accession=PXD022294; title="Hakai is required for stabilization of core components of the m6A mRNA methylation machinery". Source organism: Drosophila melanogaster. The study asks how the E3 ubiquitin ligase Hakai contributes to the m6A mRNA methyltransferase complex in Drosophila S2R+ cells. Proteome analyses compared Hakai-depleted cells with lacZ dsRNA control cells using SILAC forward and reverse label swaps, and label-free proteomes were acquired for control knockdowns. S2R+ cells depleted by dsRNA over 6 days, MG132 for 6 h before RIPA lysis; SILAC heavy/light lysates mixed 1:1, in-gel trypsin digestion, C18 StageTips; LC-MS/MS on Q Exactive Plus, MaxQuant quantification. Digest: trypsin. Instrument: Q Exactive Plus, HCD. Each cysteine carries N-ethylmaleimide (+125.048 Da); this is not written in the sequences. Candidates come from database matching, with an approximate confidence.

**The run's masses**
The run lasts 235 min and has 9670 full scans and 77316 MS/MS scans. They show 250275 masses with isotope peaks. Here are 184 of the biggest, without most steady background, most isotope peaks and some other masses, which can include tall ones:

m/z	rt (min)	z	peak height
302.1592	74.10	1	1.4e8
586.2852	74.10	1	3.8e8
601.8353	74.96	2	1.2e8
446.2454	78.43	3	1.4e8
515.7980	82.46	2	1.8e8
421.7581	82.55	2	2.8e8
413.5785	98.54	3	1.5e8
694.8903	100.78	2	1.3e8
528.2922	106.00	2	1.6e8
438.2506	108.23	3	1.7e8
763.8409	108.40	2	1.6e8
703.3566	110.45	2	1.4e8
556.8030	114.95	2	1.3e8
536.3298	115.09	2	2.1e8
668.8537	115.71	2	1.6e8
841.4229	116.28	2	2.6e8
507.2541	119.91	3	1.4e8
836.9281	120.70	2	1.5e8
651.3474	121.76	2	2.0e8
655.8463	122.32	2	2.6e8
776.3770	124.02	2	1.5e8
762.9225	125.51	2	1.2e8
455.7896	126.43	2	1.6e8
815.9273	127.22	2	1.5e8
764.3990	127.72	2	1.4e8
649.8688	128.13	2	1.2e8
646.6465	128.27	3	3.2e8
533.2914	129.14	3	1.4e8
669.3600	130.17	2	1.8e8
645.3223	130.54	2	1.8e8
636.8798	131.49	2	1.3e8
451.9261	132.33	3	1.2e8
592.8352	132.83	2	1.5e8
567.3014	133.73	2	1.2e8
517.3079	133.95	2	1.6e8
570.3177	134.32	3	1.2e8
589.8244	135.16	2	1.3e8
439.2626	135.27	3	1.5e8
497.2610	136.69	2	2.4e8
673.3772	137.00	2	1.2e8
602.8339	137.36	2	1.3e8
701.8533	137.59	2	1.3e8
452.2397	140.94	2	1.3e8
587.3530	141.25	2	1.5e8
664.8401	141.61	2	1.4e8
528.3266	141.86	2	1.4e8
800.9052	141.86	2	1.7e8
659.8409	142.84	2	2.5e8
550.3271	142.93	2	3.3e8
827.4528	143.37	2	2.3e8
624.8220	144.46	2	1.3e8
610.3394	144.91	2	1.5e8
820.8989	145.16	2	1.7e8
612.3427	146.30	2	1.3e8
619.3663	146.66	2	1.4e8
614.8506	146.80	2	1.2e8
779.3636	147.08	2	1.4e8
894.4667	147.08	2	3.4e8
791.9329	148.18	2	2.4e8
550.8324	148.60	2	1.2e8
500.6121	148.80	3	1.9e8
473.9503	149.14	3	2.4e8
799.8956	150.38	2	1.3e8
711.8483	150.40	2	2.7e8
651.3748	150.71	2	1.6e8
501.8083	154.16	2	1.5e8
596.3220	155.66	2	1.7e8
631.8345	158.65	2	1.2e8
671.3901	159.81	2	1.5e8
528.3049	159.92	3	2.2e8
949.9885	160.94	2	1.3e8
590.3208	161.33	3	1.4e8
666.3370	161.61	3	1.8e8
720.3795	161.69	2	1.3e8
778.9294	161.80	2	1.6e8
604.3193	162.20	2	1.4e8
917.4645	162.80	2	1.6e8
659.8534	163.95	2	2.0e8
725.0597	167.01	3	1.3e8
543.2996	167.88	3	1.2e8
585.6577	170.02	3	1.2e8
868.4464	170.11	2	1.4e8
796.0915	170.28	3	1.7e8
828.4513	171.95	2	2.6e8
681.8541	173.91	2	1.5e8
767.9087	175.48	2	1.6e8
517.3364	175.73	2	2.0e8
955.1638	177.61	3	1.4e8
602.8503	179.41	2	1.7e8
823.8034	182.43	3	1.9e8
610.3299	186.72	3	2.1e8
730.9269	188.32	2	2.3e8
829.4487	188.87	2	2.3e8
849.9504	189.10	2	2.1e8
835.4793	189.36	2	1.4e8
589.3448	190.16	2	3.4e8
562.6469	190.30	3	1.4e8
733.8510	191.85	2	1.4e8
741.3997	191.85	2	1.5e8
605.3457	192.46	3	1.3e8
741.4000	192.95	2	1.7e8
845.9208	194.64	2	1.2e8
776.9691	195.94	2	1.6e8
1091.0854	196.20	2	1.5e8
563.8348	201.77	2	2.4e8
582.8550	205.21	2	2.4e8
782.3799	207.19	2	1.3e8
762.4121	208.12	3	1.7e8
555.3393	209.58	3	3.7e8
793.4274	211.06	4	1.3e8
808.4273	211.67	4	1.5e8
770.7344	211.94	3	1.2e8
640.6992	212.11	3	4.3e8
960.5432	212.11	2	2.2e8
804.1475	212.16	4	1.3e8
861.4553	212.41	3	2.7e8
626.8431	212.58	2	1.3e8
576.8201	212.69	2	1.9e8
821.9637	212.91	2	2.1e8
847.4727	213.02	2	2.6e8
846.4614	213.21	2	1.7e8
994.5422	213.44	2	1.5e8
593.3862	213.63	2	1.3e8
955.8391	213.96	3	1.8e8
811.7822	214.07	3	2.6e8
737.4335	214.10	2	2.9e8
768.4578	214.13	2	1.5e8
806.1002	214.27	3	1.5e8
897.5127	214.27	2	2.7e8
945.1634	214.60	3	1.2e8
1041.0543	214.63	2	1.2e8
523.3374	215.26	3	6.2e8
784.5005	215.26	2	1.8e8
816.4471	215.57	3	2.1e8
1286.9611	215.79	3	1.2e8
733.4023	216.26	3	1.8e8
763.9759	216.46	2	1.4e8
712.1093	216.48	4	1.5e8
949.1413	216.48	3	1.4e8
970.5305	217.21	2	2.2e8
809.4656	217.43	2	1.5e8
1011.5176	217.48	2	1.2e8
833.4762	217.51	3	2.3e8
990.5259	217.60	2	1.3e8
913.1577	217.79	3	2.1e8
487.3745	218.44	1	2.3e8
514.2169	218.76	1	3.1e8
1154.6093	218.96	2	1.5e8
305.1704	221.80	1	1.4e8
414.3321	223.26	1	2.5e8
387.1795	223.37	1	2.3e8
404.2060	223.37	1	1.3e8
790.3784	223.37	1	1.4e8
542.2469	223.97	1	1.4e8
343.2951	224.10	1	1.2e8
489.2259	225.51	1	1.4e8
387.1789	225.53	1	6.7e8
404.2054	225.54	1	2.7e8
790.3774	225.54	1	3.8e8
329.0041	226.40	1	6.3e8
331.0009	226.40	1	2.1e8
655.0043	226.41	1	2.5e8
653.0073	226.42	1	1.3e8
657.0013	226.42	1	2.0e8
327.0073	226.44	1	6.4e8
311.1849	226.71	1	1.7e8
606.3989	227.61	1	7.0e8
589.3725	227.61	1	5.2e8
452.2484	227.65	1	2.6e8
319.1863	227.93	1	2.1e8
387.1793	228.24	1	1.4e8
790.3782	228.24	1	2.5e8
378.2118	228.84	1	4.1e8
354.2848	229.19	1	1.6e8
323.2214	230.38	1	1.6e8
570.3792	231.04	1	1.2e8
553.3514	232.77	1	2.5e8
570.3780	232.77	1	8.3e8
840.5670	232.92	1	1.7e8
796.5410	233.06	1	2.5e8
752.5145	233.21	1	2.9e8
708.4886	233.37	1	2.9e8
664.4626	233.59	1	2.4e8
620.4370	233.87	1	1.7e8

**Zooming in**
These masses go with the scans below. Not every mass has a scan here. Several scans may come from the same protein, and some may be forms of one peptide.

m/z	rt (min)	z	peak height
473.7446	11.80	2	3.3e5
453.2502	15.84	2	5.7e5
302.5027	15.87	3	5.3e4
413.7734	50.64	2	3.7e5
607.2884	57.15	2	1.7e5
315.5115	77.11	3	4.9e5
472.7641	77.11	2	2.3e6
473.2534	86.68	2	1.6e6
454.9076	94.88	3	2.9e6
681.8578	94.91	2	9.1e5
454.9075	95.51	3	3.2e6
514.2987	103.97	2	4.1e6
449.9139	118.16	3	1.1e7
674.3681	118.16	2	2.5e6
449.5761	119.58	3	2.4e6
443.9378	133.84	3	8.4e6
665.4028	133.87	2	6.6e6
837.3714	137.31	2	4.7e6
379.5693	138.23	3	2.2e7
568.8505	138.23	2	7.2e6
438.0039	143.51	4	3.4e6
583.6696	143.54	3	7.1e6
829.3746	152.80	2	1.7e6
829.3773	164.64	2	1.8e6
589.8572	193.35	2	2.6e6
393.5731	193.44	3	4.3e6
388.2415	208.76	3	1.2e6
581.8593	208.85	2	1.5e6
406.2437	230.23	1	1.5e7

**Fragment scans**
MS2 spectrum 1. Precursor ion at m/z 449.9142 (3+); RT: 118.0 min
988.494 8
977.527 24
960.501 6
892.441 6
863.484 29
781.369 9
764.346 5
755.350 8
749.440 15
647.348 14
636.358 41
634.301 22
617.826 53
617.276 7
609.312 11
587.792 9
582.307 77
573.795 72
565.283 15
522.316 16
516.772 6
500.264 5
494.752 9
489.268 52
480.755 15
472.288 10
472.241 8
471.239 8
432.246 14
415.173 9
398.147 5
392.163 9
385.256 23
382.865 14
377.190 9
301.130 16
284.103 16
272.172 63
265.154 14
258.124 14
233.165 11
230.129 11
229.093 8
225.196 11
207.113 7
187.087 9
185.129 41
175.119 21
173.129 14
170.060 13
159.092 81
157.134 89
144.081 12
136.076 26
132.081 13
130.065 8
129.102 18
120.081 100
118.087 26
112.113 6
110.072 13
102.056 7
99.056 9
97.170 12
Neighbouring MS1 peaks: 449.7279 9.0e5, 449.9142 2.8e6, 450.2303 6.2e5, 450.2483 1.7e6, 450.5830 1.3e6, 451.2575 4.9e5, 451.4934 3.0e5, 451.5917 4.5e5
Putative IDs: {"LAWNNINHLPR": "99%"}
Peak labels: [(175.119, "y1"), (272.172, "y2"), (385.256, "y3"), (522.316, "y4"), (636.358, "y5"), (749.440, "y6"), (863.484, "y7"), (432.246, "y7++"), (977.527, "y8"), (489.268, "y8++"), (582.307, "y9++"), (617.826, "y10++"), (185.129, "b2"), (960.501, "y8-NH3"), (480.755, "y8-NH3++"), (573.795, "y9-NH3++"), (609.312, "y10-NH3++"), (157.134, "a2"), (229.093, "int NN"), (230.129, "int AW-CO"), (258.124, "int AW"), (301.130, "int WN"), (415.173, "int WNN"), (110.072, "immonium H"), (159.092, "immonium W")]

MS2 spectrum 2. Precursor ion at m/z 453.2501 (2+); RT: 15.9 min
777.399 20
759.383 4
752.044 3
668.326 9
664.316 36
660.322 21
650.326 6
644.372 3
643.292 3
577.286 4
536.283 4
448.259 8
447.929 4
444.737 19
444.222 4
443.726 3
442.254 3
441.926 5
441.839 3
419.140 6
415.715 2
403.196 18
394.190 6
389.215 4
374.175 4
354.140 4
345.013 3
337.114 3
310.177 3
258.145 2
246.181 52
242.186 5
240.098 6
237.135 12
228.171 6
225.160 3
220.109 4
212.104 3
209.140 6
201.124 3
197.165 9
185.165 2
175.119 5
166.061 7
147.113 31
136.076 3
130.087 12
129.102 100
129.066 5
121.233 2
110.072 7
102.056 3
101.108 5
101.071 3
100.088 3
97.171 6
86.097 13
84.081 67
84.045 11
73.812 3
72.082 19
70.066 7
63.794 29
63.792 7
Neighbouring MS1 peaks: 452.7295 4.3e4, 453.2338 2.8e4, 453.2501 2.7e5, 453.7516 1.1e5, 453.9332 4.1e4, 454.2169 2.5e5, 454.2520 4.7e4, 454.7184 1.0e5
Putative IDs: {"KISSEDVK": "99%"}
Peak labels: [(147.113, "y1"), (246.181, "y2"), (577.286, "y5"), (664.316, "y6"), (777.399, "y7"), (242.186, "b2"), (660.322, "b6"), (759.383, "b7"), (129.102, "y1-H2O"), (130.087, "y1-NH3"), (228.171, "y2-H2O"), (225.160, "b2-NH3"), (643.292, "b6-NH3"), (101.108, "a1"), (444.737, "prec-NH3++"), (419.140, "int SSED"), (72.082, "immonium V"), (84.045, "immonium E-H2O"), (84.081, "immonium K-NH3"), (86.097, "immonium L/I"), (102.056, "immonium E")]

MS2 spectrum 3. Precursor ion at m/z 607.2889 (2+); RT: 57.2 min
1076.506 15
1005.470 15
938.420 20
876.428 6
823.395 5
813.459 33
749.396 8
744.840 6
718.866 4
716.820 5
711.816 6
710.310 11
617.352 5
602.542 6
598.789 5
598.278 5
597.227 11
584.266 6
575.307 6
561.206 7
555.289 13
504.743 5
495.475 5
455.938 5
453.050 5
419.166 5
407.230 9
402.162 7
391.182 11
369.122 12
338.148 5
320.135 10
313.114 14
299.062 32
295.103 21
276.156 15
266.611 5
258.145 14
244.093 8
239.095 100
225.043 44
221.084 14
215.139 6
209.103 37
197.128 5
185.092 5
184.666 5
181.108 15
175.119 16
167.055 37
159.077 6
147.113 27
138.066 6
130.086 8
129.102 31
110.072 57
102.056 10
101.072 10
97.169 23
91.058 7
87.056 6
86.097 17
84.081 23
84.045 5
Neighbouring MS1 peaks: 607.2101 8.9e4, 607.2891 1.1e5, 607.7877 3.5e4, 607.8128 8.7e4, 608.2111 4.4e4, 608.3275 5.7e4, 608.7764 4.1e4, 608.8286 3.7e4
Putative IDs: {"HAEGSDLLDEK": "99%"}
Peak labels: [(147.113, "y1"), (276.156, "y2"), (391.182, "y3"), (617.352, "y5"), (876.428, "y8"), (1005.470, "y9"), (1076.506, "y10"), (209.103, "b2"), (338.148, "b3"), (597.227, "b6"), (710.310, "b7"), (823.395, "b8"), (938.420, "b9"), (129.102, "y1-H2O"), (130.086, "y1-NH3"), (258.145, "y2-H2O"), (320.135, "b3-H2O"), (181.108, "a2"), (598.278, "prec-H2O++"), (84.045, "immonium E-H2O"), (84.081, "immonium K-NH3"), (86.097, "immonium L/I"), (102.056, "immonium E"), (110.072, "immonium H")]

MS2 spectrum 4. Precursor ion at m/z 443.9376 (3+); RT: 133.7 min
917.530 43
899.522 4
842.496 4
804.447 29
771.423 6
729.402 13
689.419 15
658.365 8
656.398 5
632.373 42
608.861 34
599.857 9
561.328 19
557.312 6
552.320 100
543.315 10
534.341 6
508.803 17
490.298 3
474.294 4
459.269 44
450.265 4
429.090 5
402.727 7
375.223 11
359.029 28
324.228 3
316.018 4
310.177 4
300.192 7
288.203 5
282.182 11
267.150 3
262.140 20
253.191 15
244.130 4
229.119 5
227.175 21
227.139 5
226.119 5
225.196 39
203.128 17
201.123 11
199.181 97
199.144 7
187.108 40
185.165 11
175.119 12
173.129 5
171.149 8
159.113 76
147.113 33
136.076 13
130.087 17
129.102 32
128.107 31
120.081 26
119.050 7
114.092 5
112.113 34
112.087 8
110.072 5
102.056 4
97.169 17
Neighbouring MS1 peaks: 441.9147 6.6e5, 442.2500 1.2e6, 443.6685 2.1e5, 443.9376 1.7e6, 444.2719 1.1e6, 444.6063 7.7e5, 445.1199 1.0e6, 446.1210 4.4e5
Putative IDs: {"LLSVLDKSVLDK": "99%"}
Peak labels: [(147.113, "y1"), (262.140, "y2"), (375.223, "y3"), (474.294, "y4"), (561.328, "y5"), (689.419, "y6"), (804.447, "y7"), (402.727, "y7++"), (917.530, "y8"), (459.269, "y8++"), (508.803, "y9++"), (552.320, "y10++"), (608.861, "y11++"), (227.175, "b2"), (129.102, "y1-H2O"), (130.087, "y1-NH3"), (244.130, "y2-H2O"), (543.315, "y5-H2O"), (899.522, "y8-H2O"), (450.265, "y8-H2O++"), (599.857, "y11-H2O++"), (199.181, "a2"), (159.113, "int SV-CO"), (173.129, "int LS-CO"), (187.108, "int SV"), (201.123, "int LS"), (229.119, "int LD"), (282.182, "int LSV-H2O"), (300.192, "int LSV")]

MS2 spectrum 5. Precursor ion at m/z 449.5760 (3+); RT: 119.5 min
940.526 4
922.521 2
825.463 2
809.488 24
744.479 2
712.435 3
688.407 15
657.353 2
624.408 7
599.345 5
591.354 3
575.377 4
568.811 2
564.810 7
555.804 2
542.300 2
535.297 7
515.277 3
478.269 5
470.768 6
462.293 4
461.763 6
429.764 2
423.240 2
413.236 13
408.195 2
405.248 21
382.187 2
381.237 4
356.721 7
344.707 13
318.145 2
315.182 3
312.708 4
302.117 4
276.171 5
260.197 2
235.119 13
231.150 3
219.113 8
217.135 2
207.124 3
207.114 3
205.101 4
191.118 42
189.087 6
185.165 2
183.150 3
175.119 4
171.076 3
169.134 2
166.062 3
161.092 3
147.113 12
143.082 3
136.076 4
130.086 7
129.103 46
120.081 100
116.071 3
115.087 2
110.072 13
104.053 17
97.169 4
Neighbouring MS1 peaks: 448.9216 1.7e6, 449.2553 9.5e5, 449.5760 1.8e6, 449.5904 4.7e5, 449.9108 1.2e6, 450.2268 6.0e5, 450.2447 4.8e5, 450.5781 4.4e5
Putative IDs: {"AFSTMPHLTTLK": "99%"}
Peak labels: [(147.113, "y1"), (260.197, "y2"), (462.293, "y4"), (575.377, "y5"), (712.435, "y6"), (356.721, "y6++"), (809.488, "y7"), (405.248, "y7++"), (940.526, "y8"), (470.768, "y8++"), (564.810, "y10++"), (219.113, "b2"), (129.103, "y1-H2O"), (130.086, "y1-NH3"), (922.521, "y8-H2O"), (461.763, "y8-H2O++"), (555.804, "y10-H2O++"), (191.118, "a2"), (161.092, "int ST-CO"), (171.076, "int ST-H2O"), (189.087, "int ST"), (207.124, "int PH-CO"), (235.119, "int PH"), (104.053, "immonium M"), (110.072, "immonium H"), (120.081, "immonium F")]
Likely interfering peptide: FKFPHPLAM(+15.99)IK, charge 3, m/z 448.92; its peaks: b2 276.171, b3 423.240, y4 478.269, y5 591.354, b5 657.353, y6 688.407, y7 825.463

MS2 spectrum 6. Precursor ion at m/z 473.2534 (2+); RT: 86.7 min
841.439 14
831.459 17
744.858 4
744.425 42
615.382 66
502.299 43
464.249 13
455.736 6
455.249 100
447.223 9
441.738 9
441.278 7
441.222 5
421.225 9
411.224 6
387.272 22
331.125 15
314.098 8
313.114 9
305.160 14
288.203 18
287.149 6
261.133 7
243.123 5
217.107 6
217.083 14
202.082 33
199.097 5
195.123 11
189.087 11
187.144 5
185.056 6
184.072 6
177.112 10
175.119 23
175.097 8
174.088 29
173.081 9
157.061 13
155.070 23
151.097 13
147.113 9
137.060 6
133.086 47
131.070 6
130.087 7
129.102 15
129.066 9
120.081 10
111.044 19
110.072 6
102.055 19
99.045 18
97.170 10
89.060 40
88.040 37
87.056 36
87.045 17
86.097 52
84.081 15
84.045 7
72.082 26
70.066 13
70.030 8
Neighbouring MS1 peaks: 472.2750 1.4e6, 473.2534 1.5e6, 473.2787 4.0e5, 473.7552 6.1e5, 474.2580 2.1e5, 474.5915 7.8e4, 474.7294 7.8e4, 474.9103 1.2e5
Putative IDs: {"NSELDVIR": "99%"}
Peak labels: [(175.119, "y1"), (288.203, "y2"), (387.272, "y3"), (502.299, "y4"), (615.382, "y5"), (744.425, "y6"), (831.459, "y7"), (202.082, "b2"), (331.125, "b3"), (184.072, "b2-H2O"), (185.056, "b2-NH3"), (313.114, "b3-H2O"), (314.098, "b3-NH3"), (87.056, "a1"), (174.088, "a2"), (464.249, "prec-H2O++"), (189.087, "int SE-CO"), (217.083, "int SE"), (72.082, "immonium V"), (84.045, "immonium E-H2O"), (86.097, "immonium L/I"), (88.040, "immonium D"), (102.055, "immonium E")]

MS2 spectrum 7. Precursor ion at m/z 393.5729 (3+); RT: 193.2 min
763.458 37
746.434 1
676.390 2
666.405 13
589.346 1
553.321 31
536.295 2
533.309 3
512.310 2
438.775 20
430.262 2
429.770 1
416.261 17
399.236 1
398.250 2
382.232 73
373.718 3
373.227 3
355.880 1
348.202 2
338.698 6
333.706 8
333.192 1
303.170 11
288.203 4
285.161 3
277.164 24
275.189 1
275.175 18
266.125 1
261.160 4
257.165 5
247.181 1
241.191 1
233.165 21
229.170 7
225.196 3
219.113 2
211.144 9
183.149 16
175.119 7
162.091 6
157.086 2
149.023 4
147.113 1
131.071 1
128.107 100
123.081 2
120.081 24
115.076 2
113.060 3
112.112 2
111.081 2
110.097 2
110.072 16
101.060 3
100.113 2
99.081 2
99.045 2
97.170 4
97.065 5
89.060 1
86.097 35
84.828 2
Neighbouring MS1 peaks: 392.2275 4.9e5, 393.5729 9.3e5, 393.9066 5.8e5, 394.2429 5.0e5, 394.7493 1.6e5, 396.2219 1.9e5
Putative IDs: {"(+42.01)-LFLPLHQLR": "85%"}
Peak labels: [(175.119, "y1"), (288.203, "y2"), (553.321, "y4"), (277.164, "y4++"), (666.405, "y5"), (333.706, "y5++"), (438.775, "y7++"), (512.310, "y8++"), (303.170, "b2"), (763.458, "b6"), (382.232, "b6++"), (398.250, "y3-H2O"), (399.236, "y3-NH3"), (536.295, "y4-NH3"), (746.434, "y6-NH3"), (373.718, "y6-NH3++"), (430.262, "y7-NH3++"), (285.161, "b2-H2O"), (373.227, "b6-H2O++"), (128.107, "a1"), (275.175, "a2"), (183.149, "int LP-CO"), (211.144, "int LP"), (233.165, "int FL-CO"), (261.160, "int FL"), (266.125, "int HQ"), (348.202, "int PLH"), (589.346, "int PLHQL"), (86.097, "immonium L/I"), (110.072, "immonium H"), (120.081, "immonium F")]

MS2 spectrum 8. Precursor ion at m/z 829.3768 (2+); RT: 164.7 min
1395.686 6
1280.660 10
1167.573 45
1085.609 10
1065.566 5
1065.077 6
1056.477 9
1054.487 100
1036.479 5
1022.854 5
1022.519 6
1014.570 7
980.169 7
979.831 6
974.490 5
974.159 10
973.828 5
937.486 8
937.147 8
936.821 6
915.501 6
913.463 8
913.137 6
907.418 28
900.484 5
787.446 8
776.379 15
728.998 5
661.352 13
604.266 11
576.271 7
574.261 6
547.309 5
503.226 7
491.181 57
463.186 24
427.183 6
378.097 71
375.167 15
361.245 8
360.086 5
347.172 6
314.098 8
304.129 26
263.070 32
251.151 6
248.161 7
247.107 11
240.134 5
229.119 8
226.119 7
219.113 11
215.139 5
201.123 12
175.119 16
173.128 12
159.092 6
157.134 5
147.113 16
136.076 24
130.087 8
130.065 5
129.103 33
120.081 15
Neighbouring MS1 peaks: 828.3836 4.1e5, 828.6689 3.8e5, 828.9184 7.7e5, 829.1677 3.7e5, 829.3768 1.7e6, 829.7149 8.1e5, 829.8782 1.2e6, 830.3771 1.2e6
Putative IDs: {"M(+15.99)DDLIFMDNGELTK": "99%"}
Peak labels: [(147.113, "y1"), (248.161, "y2"), (361.245, "y3"), (547.309, "y5"), (661.352, "y6"), (776.379, "y7"), (907.418, "y8"), (1054.487, "y9"), (1167.573, "y10"), (1280.660, "y11"), (1395.686, "y12"), (263.070, "b2"), (378.097, "b3"), (491.181, "b4"), (604.266, "b5"), (129.103, "y1-H2O"), (130.087, "y1-NH3"), (1036.479, "y9-H2O"), (314.098, "b3-CH4SO"), (360.086, "b3-H2O"), (427.183, "b4-CH4SO"), (463.186, "a4"), (576.271, "a5"), (201.123, "int DL-CO"), (215.139, "int LT"), (229.119, "int DL"), (120.081, "immonium F")]

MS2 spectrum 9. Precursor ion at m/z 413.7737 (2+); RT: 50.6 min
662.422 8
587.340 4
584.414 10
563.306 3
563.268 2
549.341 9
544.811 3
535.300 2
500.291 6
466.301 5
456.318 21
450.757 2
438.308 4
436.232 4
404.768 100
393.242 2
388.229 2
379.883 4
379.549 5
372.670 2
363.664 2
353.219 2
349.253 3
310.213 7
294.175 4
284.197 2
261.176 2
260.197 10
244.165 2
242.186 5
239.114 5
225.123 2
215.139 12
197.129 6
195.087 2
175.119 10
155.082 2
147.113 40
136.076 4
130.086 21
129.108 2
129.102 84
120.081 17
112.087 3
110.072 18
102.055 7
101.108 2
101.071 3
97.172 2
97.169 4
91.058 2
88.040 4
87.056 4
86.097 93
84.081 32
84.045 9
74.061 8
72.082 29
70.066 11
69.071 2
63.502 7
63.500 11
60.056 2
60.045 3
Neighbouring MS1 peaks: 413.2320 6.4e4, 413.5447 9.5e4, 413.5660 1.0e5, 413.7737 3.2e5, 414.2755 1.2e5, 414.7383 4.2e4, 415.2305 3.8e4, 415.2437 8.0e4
Putative IDs: {"ELKPVLK": "99%"}
Peak labels: [(147.113, "y1"), (260.197, "y2"), (456.318, "y4"), (584.414, "y5"), (349.253, "y6++"), (129.102, "y1-H2O"), (130.086, "y1-NH3"), (242.186, "y2-H2O"), (438.308, "y4-H2O"), (284.197, "y5-NH3++"), (225.123, "b2-H2O"), (353.219, "b3-H2O"), (549.341, "b5-H2O"), (662.422, "b6-H2O"), (102.055, "a1"), (215.139, "a2"), (404.768, "prec-H2O++"), (197.129, "int PV"), (310.213, "int PVL"), (70.066, "immonium P"), (72.082, "immonium V"), (84.045, "immonium E-H2O"), (84.081, "immonium K-NH3"), (86.097, "immonium L/I"), (101.108, "immonium K")]

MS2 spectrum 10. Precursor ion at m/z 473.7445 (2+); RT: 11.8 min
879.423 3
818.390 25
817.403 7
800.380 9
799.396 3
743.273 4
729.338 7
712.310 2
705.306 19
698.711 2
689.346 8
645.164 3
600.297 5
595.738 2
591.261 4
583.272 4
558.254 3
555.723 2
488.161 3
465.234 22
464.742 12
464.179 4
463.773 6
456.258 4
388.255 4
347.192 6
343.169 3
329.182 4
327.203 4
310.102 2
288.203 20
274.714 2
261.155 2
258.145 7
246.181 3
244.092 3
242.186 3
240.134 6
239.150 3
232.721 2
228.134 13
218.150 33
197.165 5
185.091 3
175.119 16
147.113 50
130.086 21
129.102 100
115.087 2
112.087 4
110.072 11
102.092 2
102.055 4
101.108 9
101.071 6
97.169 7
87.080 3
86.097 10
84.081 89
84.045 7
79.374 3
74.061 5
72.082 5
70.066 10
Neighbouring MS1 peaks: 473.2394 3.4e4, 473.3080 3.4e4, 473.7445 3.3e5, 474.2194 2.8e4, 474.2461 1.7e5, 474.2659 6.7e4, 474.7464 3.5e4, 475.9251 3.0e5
Putative IDs: {"KLNEDEAK": "99%"}
Peak labels: [(147.113, "y1"), (218.150, "y2"), (347.192, "y3"), (591.261, "y5"), (705.306, "y6"), (818.390, "y7"), (242.186, "b2"), (600.297, "b5"), (729.338, "b6"), (800.380, "b7"), (129.102, "y1-H2O"), (130.086, "y1-NH3"), (329.182, "y3-H2O"), (583.272, "b5-NH3"), (712.310, "b6-NH3"), (101.108, "a1"), (464.742, "prec-H2O++"), (465.234, "prec-NH3++"), (488.161, "int NEDE"), (84.045, "immonium E-H2O"), (84.081, "immonium K-NH3"), (86.097, "immonium L/I"), (102.055, "immonium E")]

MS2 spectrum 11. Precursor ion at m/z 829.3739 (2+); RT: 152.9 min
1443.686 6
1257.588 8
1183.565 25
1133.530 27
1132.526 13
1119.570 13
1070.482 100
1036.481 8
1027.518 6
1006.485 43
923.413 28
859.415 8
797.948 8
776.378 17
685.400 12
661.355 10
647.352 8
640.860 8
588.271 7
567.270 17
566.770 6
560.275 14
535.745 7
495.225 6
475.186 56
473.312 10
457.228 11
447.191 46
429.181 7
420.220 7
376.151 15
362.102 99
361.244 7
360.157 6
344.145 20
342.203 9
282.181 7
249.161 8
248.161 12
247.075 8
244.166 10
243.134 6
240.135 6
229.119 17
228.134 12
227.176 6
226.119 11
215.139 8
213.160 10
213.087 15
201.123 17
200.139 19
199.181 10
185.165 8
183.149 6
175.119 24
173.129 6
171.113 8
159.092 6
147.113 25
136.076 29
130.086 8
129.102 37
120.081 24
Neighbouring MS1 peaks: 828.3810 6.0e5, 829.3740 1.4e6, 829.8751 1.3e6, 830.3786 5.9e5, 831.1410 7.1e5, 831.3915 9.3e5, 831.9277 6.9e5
Same precursor as scan 8, but 12 min earlier. A modification may sit on another residue here, which would move the fragments between the two sites. The peaks in common include scan 8's y1, y2, y3, y6 and y7.
Putative IDs: {"MDDLIFM(+15.99)DNGELTK": "99%"}
Peak labels: [(147.113, "y1"), (248.161, "y2"), (361.244, "y3"), (661.355, "y6"), (776.378, "y7"), (923.413, "y8"), (1070.482, "y9"), (535.745, "y9++"), (1183.565, "y10"), (247.075, "b2"), (362.102, "b3"), (475.186, "b4"), (588.271, "b5"), (129.102, "y1-H2O"), (130.086, "y1-NH3"), (859.415, "y8-CH4SO"), (1006.485, "y9-CH4SO"), (1119.570, "y10-CH4SO"), (447.191, "a4"), (560.275, "a5"), (199.181, "int LI-CO"), (201.123, "int DL-CO"), (215.139, "int LT"), (227.176, "int LI"), (229.119, "int DL"), (243.134, "int EL"), (342.203, "int DLI"), (344.145, "int DDL"), (457.228, "int DDLI"), (120.081, "immonium F")]

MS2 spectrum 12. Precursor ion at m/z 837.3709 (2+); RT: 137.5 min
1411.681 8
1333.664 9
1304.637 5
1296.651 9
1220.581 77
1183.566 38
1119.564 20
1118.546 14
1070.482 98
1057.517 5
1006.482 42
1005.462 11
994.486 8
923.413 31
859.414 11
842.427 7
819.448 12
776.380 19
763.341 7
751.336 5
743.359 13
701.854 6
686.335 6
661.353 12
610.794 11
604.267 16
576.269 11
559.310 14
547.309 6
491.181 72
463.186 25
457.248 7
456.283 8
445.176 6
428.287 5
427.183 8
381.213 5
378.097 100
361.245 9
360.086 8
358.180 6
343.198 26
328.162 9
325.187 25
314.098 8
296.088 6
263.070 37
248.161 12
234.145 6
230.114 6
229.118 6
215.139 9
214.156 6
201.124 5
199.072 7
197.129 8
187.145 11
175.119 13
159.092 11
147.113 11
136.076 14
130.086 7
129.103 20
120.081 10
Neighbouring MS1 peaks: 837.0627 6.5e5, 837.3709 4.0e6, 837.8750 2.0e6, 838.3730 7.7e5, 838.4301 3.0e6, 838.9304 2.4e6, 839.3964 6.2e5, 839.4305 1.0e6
Against scan 8, this peptide measures about 15.99 Da heavier. Recurring here: scan 8's b4, b5, y1, y2, y3, y5, y6 and y7. Moved by the same mass: that scan's y8 to 923.413, y9 to 1070.482, y10 to 1183.566, y11 to 1296.651, y12 to 1411.681.
Putative IDs: {"M(+15.99)DDLIFM(+15.99)DNGELTK": "99%"}
Peak labels: [(147.113, "y1"), (248.161, "y2"), (361.245, "y3"), (547.309, "y5"), (661.353, "y6"), (776.380, "y7"), (923.413, "y8"), (1070.482, "y9"), (1183.566, "y10"), (1296.651, "y11"), (1411.681, "y12"), (263.070, "b2"), (378.097, "b3"), (491.181, "b4"), (604.267, "b5"), (751.336, "b6"), (129.103, "y1-H2O"), (130.086, "y1-NH3"), (859.414, "y8-CH4SO"), (1006.482, "y9-CH4SO"), (1119.564, "y10-CH4SO"), (199.072, "b2-CH4SO"), (314.098, "b3-CH4SO"), (360.086, "b3-H2O"), (427.183, "b4-CH4SO"), (463.186, "a4"), (576.269, "a5"), (187.145, "int LT-CO"), (197.129, "int LT-H2O"), (201.124, "int DL-CO"), (215.139, "int LT"), (229.118, "int DL"), (120.081, "immonium F")]

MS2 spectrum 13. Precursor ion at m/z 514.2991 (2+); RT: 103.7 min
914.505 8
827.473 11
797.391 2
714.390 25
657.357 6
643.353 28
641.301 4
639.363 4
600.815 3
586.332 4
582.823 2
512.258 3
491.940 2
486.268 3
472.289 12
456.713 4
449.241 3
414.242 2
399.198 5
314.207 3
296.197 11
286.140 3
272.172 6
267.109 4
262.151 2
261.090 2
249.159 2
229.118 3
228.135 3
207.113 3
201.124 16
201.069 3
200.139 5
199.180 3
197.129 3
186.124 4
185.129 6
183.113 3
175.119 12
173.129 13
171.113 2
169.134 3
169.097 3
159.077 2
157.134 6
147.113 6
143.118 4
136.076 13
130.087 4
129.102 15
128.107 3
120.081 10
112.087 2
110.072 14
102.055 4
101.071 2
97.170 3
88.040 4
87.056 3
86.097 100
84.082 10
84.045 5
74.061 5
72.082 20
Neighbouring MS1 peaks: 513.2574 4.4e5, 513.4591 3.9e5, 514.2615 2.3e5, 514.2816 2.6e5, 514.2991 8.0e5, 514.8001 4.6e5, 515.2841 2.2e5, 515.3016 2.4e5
Putative IDs: {"LSLAGNPISR": "99%"}
Peak labels: [(175.119, "y1"), (262.151, "y2"), (472.289, "y4"), (586.332, "y5"), (643.353, "y6"), (714.390, "y7"), (827.473, "y8"), (414.242, "y8++"), (914.505, "y9"), (201.124, "b2"), (314.207, "b3"), (449.241, "y9-NH3++"), (183.113, "b2-H2O"), (296.197, "b3-H2O"), (173.129, "a2"), (157.134, "int LA-CO"), (185.129, "int LA"), (86.097, "immonium L/I"), (87.056, "immonium N"), (112.087, "immonium R-NH3")]

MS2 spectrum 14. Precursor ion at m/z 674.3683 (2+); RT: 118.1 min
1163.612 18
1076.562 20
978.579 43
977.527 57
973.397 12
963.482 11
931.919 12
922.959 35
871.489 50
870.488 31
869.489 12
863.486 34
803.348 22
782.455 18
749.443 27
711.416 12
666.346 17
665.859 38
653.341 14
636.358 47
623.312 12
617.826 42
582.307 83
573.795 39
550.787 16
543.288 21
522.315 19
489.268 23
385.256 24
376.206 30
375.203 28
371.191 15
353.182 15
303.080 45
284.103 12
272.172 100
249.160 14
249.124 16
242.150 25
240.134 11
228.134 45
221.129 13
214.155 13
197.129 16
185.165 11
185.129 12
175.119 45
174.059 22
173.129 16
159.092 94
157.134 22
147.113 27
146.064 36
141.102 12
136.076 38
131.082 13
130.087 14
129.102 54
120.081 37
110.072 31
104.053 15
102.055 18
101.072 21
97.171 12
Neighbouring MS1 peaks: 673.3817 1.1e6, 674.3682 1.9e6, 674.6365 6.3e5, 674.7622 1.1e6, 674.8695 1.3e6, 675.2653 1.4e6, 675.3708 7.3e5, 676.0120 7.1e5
Same neutral mass as scan 1, at another charge and at about the same time. Shared peaks include scan 1's y4, y5, y6, y7, y8, y8++, y9++ and y10++.
Putative IDs: {"LAWNNINHLPR": "99%"}
Peak labels: [(175.119, "y1"), (272.172, "y2"), (385.256, "y3"), (522.315, "y4"), (636.358, "y5"), (749.443, "y6"), (863.486, "y7"), (977.527, "y8"), (489.268, "y8++"), (1163.612, "y9"), (582.307, "y9++"), (617.826, "y10++"), (185.129, "b2"), (963.482, "b8"), (1076.562, "b9"), (573.795, "y9-NH3++"), (157.134, "a2"), (665.859, "prec-NH3++"), (228.134, "int NI"), (110.072, "immonium H"), (159.092, "immonium W")]
Likely interfering peptide: QLEPVASAPALPR, charge 2, m/z 674.88; its peaks: b2 242.150, b3 371.191, y7 711.416, y8 782.455, y10 978.579

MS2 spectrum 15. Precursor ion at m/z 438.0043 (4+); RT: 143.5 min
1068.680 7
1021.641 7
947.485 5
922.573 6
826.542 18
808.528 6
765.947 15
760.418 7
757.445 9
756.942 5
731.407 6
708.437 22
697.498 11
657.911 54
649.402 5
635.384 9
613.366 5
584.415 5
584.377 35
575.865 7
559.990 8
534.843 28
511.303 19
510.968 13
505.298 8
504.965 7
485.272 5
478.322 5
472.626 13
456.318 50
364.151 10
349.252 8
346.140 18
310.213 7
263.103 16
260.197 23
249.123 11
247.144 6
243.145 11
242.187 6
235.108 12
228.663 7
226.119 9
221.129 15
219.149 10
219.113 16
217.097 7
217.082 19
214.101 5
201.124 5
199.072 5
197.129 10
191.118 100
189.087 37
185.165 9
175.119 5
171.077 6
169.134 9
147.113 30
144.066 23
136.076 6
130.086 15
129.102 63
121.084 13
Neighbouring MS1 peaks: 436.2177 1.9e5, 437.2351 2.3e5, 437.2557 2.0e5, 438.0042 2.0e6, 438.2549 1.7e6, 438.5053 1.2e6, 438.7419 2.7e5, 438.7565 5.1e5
Against scan 9, this peptide measures about 922.46 Da heavier. Shared peaks include that scan's y1, y2, y4, y5 and y6++.
Putative IDs: {"AFDTFVNKELKPVLK": "99%"}
Peak labels: [(147.113, "y1"), (260.197, "y2"), (456.318, "y4"), (228.663, "y4++"), (584.415, "y5"), (697.498, "y6"), (349.252, "y6++"), (826.542, "y7"), (1068.680, "y9"), (534.843, "y9++"), (584.377, "y10++"), (657.911, "y11++"), (708.437, "y12++"), (472.626, "y12+++"), (765.947, "y13++"), (510.968, "y13+++"), (559.990, "y14+++"), (219.113, "b2"), (129.102, "y1-H2O"), (130.086, "y1-NH3"), (242.187, "y2-H2O"), (808.528, "y7-H2O"), (575.865, "y10-NH3++"), (649.402, "y11-NH3++"), (756.942, "y13-H2O++"), (191.118, "a2"), (169.134, "int PV-CO"), (189.087, "int DT-CO"), (197.129, "int PV"), (199.072, "int DT-H2O"), (217.082, "int DT"), (219.149, "int FV-CO"), (221.129, "int TF-CO"), (235.108, "int FD-CO"), (243.145, "int NK"), (247.144, "int FV"), (249.123, "int TF"), (263.103, "int FD"), (310.213, "int PVL"), (346.140, "int FDT-H2O"), (364.151, "int FDT"), (485.272, "int NKEL"), (511.303, "y13+++ M+1"), (757.445, "y13-H2O++ M+1")]

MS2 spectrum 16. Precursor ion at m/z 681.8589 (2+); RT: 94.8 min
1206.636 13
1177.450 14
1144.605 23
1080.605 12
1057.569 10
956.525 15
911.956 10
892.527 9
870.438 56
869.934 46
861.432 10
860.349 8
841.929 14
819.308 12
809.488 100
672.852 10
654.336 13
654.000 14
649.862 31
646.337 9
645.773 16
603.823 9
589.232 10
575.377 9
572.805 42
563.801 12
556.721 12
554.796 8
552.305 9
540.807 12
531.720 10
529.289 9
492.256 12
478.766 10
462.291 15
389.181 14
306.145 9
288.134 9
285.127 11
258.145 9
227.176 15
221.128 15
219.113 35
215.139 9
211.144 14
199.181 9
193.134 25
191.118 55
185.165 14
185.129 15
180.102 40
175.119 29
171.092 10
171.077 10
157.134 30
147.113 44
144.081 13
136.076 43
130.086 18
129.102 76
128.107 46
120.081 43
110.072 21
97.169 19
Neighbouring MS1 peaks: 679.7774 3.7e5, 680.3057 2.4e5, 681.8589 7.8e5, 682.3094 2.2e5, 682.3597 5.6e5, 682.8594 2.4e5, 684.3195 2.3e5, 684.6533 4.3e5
Against scan 5, this peptide measures about 16.00 Da heavier. Shared peaks include scan 5's b2, y1, y4, y5 and y7. Moved by the same mass, divided by the ion's charge: scan 5's y8 to 956.525, y8++ to 478.766, y10++ to 572.805.
Putative IDs: {"AFSTM(+15.99)PHLTTLK": "99%"}
Peak labels: [(147.113, "y1"), (462.291, "y4"), (575.377, "y5"), (809.488, "y7"), (956.525, "y8"), (478.766, "y8++"), (1057.569, "y9"), (529.289, "y9++"), (1144.605, "y10"), (572.805, "y10++"), (646.337, "y11++"), (219.113, "b2"), (306.145, "b3"), (129.102, "y1-H2O"), (130.086, "y1-NH3"), (892.527, "y8-CH4SO"), (1080.605, "y10-CH4SO"), (540.807, "y10-CH4SO++"), (563.801, "y10-H2O++"), (288.134, "b3-H2O"), (389.181, "b4-H2O"), (191.118, "a2"), (649.862, "prec-CH4SO++"), (672.852, "prec-H2O++"), (110.072, "immonium H"), (120.081, "immonium F")]

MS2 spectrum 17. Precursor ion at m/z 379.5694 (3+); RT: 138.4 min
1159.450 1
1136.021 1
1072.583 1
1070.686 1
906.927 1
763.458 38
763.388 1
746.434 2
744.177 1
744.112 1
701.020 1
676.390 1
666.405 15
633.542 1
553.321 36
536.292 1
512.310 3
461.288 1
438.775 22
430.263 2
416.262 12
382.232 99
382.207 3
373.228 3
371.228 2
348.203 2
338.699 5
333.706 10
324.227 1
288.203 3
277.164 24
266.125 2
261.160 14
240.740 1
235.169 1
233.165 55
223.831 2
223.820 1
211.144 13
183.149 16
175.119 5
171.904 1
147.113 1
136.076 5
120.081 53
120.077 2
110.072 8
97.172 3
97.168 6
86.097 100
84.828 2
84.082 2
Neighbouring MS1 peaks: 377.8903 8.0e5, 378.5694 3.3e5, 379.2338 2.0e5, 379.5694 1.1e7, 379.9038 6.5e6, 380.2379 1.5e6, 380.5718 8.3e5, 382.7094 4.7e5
Relative to scan 7, the neutral mass is about 42.01 Da lighter. Recurring here: that scan's y1, y2, y4, y4++, y5, y5++, y7++ and y8++. Moved by the same mass: that scan's b2 to 261.160.
Putative IDs: {"LFLPLHQLR": "99%"}
Peak labels: [(175.119, "y1"), (288.203, "y2"), (416.262, "y3"), (553.321, "y4"), (277.164, "y4++"), (666.405, "y5"), (333.706, "y5++"), (763.458, "y6"), (382.232, "y6++"), (438.775, "y7++"), (512.310, "y8++"), (261.160, "b2"), (536.292, "y4-NH3"), (746.434, "y6-NH3"), (430.263, "y7-NH3++"), (233.165, "a2"), (183.149, "int LP-CO"), (211.144, "int LP"), (266.125, "int HQ"), (324.227, "int LPL"), (348.203, "int PLH"), (461.288, "int LPLH"), (86.097, "immonium L/I"), (110.072, "immonium H"), (120.081, "immonium F")]

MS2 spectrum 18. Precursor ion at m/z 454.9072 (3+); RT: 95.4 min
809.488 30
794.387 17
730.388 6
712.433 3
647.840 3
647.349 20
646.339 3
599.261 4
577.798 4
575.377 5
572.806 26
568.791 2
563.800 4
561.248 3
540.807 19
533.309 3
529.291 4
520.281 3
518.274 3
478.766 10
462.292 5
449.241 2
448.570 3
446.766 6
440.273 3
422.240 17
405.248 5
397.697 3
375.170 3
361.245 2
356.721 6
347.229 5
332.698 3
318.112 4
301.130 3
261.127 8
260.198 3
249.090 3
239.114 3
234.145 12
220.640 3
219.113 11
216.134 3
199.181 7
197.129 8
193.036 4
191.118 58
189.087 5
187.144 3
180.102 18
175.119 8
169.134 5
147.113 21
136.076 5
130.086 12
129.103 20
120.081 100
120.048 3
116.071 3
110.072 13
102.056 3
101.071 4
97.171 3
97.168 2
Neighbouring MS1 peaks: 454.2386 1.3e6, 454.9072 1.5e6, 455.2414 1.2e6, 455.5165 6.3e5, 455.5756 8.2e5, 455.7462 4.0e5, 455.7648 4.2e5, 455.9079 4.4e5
The same neutral mass as scan 16, in a different charge state. Recurring here: scan 16's y1, y4, y5, y7, y8++, y9++, y10++ and y11++.
Putative IDs: {"AFSTM(+15.99)PHLTTLK": "99%"}
Peak labels: [(147.113, "y1"), (260.198, "y2"), (361.245, "y3"), (462.292, "y4"), (575.377, "y5"), (712.433, "y6"), (356.721, "y6++"), (809.488, "y7"), (405.248, "y7++"), (478.766, "y8++"), (529.291, "y9++"), (572.806, "y10++"), (646.339, "y11++"), (219.113, "b2"), (129.103, "y1-H2O"), (130.086, "y1-NH3"), (446.766, "y8-CH4SO++"), (520.281, "y9-H2O++"), (540.807, "y10-CH4SO++"), (563.800, "y10-H2O++"), (191.118, "a2"), (189.087, "int ST"), (249.090, "int TM(+15.99)"), (110.072, "immonium H"), (120.081, "immonium F")]

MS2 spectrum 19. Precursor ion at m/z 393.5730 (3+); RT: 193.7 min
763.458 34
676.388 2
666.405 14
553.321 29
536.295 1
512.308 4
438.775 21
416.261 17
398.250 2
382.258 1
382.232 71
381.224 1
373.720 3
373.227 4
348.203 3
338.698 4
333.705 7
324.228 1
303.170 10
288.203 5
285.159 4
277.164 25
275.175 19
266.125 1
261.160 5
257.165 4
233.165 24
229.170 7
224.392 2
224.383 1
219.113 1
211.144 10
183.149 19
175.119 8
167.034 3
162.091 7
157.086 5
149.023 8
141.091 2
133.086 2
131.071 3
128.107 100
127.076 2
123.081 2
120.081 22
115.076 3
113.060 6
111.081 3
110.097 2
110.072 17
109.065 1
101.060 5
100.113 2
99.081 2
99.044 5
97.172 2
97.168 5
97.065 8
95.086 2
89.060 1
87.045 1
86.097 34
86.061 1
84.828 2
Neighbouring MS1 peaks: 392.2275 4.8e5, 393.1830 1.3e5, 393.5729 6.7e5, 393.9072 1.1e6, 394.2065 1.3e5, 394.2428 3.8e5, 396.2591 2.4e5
The same precursor as scan 7 and at about the same time. Shared peaks include scan 7's y1, y2, y4, y4++, y5, y5++, y7++ and y8++.
Putative IDs: {"(+42.01)-LFLPLHQLR": "85%"}
Peak labels: [(175.119, "y1"), (288.203, "y2"), (553.321, "y4"), (277.164, "y4++"), (666.405, "y5"), (333.705, "y5++"), (438.775, "y7++"), (512.308, "y8++"), (303.170, "b2"), (763.458, "b6"), (382.232, "b6++"), (398.250, "y3-H2O"), (536.295, "y4-NH3"), (373.720, "y6-NH3++"), (285.159, "b2-H2O"), (373.227, "b6-H2O++"), (128.107, "a1"), (275.175, "a2"), (183.149, "int LP-CO"), (211.144, "int LP"), (233.165, "int FL-CO"), (261.160, "int FL"), (266.125, "int HQ"), (324.228, "int LPL"), (348.203, "int PLH"), (86.097, "immonium L/I"), (110.072, "immonium H"), (120.081, "immonium F")]

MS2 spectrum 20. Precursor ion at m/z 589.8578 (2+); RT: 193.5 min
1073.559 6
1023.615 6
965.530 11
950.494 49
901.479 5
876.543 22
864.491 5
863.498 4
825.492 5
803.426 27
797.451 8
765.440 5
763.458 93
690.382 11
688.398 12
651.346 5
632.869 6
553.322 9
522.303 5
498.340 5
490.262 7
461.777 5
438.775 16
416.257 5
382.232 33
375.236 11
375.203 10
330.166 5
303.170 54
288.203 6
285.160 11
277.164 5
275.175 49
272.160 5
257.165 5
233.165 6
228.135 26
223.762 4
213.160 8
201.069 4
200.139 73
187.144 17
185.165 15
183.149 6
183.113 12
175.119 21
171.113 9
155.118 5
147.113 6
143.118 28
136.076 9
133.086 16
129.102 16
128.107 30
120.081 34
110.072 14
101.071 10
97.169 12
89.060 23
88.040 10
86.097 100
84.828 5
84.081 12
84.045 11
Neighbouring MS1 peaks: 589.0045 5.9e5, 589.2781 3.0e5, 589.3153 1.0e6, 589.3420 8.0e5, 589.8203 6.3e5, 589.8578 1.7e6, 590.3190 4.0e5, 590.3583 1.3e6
Same neutral mass as scan 19, at another charge and at about the same time. Shared peaks include that scan's b2, b6, b6++, y1, y2, y4, y4++ and y7++.
Putative IDs: {"(+42.01)-LFLPLHQLR": "80%"}
Peak labels: [(175.119, "y1"), (288.203, "y2"), (553.322, "y4"), (277.164, "y4++"), (876.543, "y7"), (438.775, "y7++"), (1023.615, "y8"), (303.170, "b2"), (416.257, "b3"), (763.458, "b6"), (382.232, "b6++"), (285.160, "b2-H2O"), (128.107, "a1"), (275.175, "a2"), (84.045, "immonium Q-NH3"), (86.097, "immonium L/I"), (101.071, "immonium Q"), (110.072, "immonium H"), (120.081, "immonium F")]

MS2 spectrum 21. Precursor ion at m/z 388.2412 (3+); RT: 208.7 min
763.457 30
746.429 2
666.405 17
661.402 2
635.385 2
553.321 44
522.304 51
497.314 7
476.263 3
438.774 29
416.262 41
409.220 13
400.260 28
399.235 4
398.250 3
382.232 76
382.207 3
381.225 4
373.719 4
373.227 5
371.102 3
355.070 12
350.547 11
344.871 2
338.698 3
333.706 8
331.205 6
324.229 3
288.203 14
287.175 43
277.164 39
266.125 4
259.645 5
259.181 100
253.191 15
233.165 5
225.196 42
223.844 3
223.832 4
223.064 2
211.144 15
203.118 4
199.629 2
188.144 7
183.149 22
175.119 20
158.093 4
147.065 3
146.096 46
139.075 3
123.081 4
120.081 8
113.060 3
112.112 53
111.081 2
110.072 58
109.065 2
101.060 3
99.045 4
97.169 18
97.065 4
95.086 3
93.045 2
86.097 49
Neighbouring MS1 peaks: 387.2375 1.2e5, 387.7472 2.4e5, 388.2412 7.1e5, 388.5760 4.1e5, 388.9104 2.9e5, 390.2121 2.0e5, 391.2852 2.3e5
Against scan 17, the neutral mass is about 26.02 Da heavier. Recurring here: that scan's y3, y4, y4++, y5, y5++, y6, y6++ and y7++. Moved by the same mass: scan 17's b2 to 287.175.
Putative IDs: {"(+26.02)-LFLPLHQLR": "85%"}
Peak labels: [(175.119, "y1"), (288.203, "y2"), (416.262, "y3"), (553.321, "y4"), (277.164, "y4++"), (666.405, "y5"), (333.706, "y5++"), (763.457, "y6"), (382.232, "y6++"), (438.774, "y7++"), (287.175, "b2"), (400.260, "b3"), (497.314, "b4"), (158.093, "y1-NH3"), (398.250, "y3-H2O"), (399.235, "y3-NH3"), (746.429, "y6-NH3"), (373.719, "y6-NH3++"), (112.112, "a1"), (259.181, "a2"), (183.149, "int LP-CO"), (211.144, "int LP"), (266.125, "int HQ"), (324.229, "int LPL"), (476.263, "int PLHQ"), (86.097, "immonium L/I"), (110.072, "immonium H"), (120.081, "immonium F")]

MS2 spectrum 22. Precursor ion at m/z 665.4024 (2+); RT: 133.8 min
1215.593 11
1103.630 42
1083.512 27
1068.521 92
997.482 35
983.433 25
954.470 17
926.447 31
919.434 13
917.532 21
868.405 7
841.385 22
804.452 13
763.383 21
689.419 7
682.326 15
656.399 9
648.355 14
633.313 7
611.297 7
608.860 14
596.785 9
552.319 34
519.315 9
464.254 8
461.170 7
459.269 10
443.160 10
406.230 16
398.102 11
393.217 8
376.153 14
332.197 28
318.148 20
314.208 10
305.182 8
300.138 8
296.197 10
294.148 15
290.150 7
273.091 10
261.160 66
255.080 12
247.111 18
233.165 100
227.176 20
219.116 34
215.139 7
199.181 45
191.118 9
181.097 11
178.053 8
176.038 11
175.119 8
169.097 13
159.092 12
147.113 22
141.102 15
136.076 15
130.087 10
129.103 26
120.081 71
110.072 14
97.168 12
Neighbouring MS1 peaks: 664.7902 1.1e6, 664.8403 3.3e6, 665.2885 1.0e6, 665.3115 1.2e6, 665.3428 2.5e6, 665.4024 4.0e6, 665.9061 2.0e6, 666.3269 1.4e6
Same neutral mass as scan 4, at another charge and at about the same time. The peaks in common include that scan's b2, y1, y6, y7, y8, y8++, y10++ and y11++.
Putative IDs: {"LLSVLDKSVLDK": "99%"}
Peak labels: [(147.113, "y1"), (689.419, "y6"), (804.452, "y7"), (917.532, "y8"), (459.269, "y8++"), (1103.630, "y10"), (552.319, "y10++"), (608.860, "y11++"), (227.176, "b2"), (314.208, "b3"), (129.103, "y1-H2O"), (130.087, "y1-NH3"), (296.197, "b3-H2O"), (199.181, "a2"), (656.399, "prec-H2O++")]
Likely interfering peptide: IFAAYDELTSAK, charge 2, m/z 664.84; its peaks: b2 261.160, y3 305.182, b3 332.197, y4 406.230, y5 519.315, y6 648.355, y7 763.383, y8 926.447, y9 997.482, y10 1068.521, y11 1215.593

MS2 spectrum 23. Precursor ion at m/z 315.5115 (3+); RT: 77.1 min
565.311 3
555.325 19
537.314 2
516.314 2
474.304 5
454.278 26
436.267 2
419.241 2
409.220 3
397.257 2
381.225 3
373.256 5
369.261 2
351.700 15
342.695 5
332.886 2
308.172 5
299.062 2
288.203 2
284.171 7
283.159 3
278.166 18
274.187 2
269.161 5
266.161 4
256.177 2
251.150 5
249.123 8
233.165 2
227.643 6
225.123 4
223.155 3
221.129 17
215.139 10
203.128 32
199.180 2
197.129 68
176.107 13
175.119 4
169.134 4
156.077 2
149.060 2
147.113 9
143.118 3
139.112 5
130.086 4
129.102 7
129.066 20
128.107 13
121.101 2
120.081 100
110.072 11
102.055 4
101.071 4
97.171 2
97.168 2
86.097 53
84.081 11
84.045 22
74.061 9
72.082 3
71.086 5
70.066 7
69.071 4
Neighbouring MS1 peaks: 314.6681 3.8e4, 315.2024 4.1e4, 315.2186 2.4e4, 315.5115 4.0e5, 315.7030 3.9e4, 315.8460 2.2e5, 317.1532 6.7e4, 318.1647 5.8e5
Putative IDs: {"EIFTGLHK": "99%"}
Peak labels: [(147.113, "y1"), (74.061, "y1++"), (284.171, "y2"), (397.257, "y3"), (454.278, "y4"), (227.643, "y4++"), (555.325, "y5"), (278.166, "y5++"), (351.700, "y6++"), (129.102, "y1-H2O"), (130.086, "y1-NH3"), (266.161, "y2-H2O"), (436.267, "y4-H2O"), (537.314, "y5-H2O"), (269.161, "y5-H2O++"), (342.695, "y6-H2O++"), (225.123, "b2-H2O"), (102.055, "a1"), (215.139, "a2"), (221.129, "int FT-CO"), (223.155, "int LH-CO"), (249.123, "int FT"), (251.150, "int LH"), (308.172, "int GLH"), (409.220, "int TGLH"), (84.045, "immonium E-H2O"), (84.081, "immonium K-NH3"), (86.097, "immonium L/I"), (110.072, "immonium H"), (120.081, "immonium F")]

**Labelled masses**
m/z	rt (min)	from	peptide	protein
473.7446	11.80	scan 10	KLNEDEAK	Gp150
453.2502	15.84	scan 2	KISSEDVK	Gp150
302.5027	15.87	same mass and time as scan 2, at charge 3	KISSEDVK	Gp150
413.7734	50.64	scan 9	ELKPVLK	Gp150
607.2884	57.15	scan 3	HAEGSDLLDEK	Gp150
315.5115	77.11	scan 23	EIFTGLHK	Gp150
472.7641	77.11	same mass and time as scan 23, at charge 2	EIFTGLHK	Gp150
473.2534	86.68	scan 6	NSELDVIR	Gp150
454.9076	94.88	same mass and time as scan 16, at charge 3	AFSTM(+15.99)PHLTTLK	Gp150
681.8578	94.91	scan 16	AFSTM(+15.99)PHLTTLK	Gp150
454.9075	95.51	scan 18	AFSTM(+15.99)PHLTTLK	Gp150
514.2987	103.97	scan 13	LSLAGNPISR	Gp150
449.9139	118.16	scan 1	LAWNNINHLPR	Gp150
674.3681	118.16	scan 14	LAWNNINHLPR	Gp150
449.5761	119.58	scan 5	AFSTMPHLTTLK	Gp150
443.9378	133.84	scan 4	LLSVLDKSVLDK	Gp150
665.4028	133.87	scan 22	LLSVLDKSVLDK	Gp150
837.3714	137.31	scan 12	M(+15.99)DDLIFM(+15.99)DNGELTK	Gp150
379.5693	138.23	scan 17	LFLPLHQLR	Gp150
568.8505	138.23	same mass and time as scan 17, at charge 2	LFLPLHQLR	Gp150
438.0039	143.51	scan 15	AFDTFVNKELKPVLK	Gp150
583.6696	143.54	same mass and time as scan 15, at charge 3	AFDTFVNKELKPVLK	Gp150
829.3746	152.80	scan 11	MDDLIFM(+15.99)DNGELTK	Gp150
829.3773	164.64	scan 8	M(+15.99)DDLIFMDNGELTK	Gp150
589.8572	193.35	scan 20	(+42.01)-LFLPLHQLR (uncertain)	Gp150, if the peptide is right
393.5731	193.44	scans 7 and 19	(+42.01)-LFLPLHQLR	Gp150
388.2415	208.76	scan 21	(+26.02)-LFLPLHQLR	Gp150
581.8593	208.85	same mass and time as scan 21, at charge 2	(+26.02)-LFLPLHQLR	Gp150
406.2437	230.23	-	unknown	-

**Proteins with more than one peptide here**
- Scans 1, 2, 3, 4, 5, 6, 7, 8, 9, 10, 11, 12, 13, 14, 15, 16, 17, 18, 19, 21, 22 and 23: 13 peptides of Gp150, isoform D (Gp150, Q8MLT4). These scans cover residues 553-560, 601-631, 645-668, 673-681, 721-728, 800-810, 829-848 and 931-945 of its 1076 residues. Scan 20 may belong here too.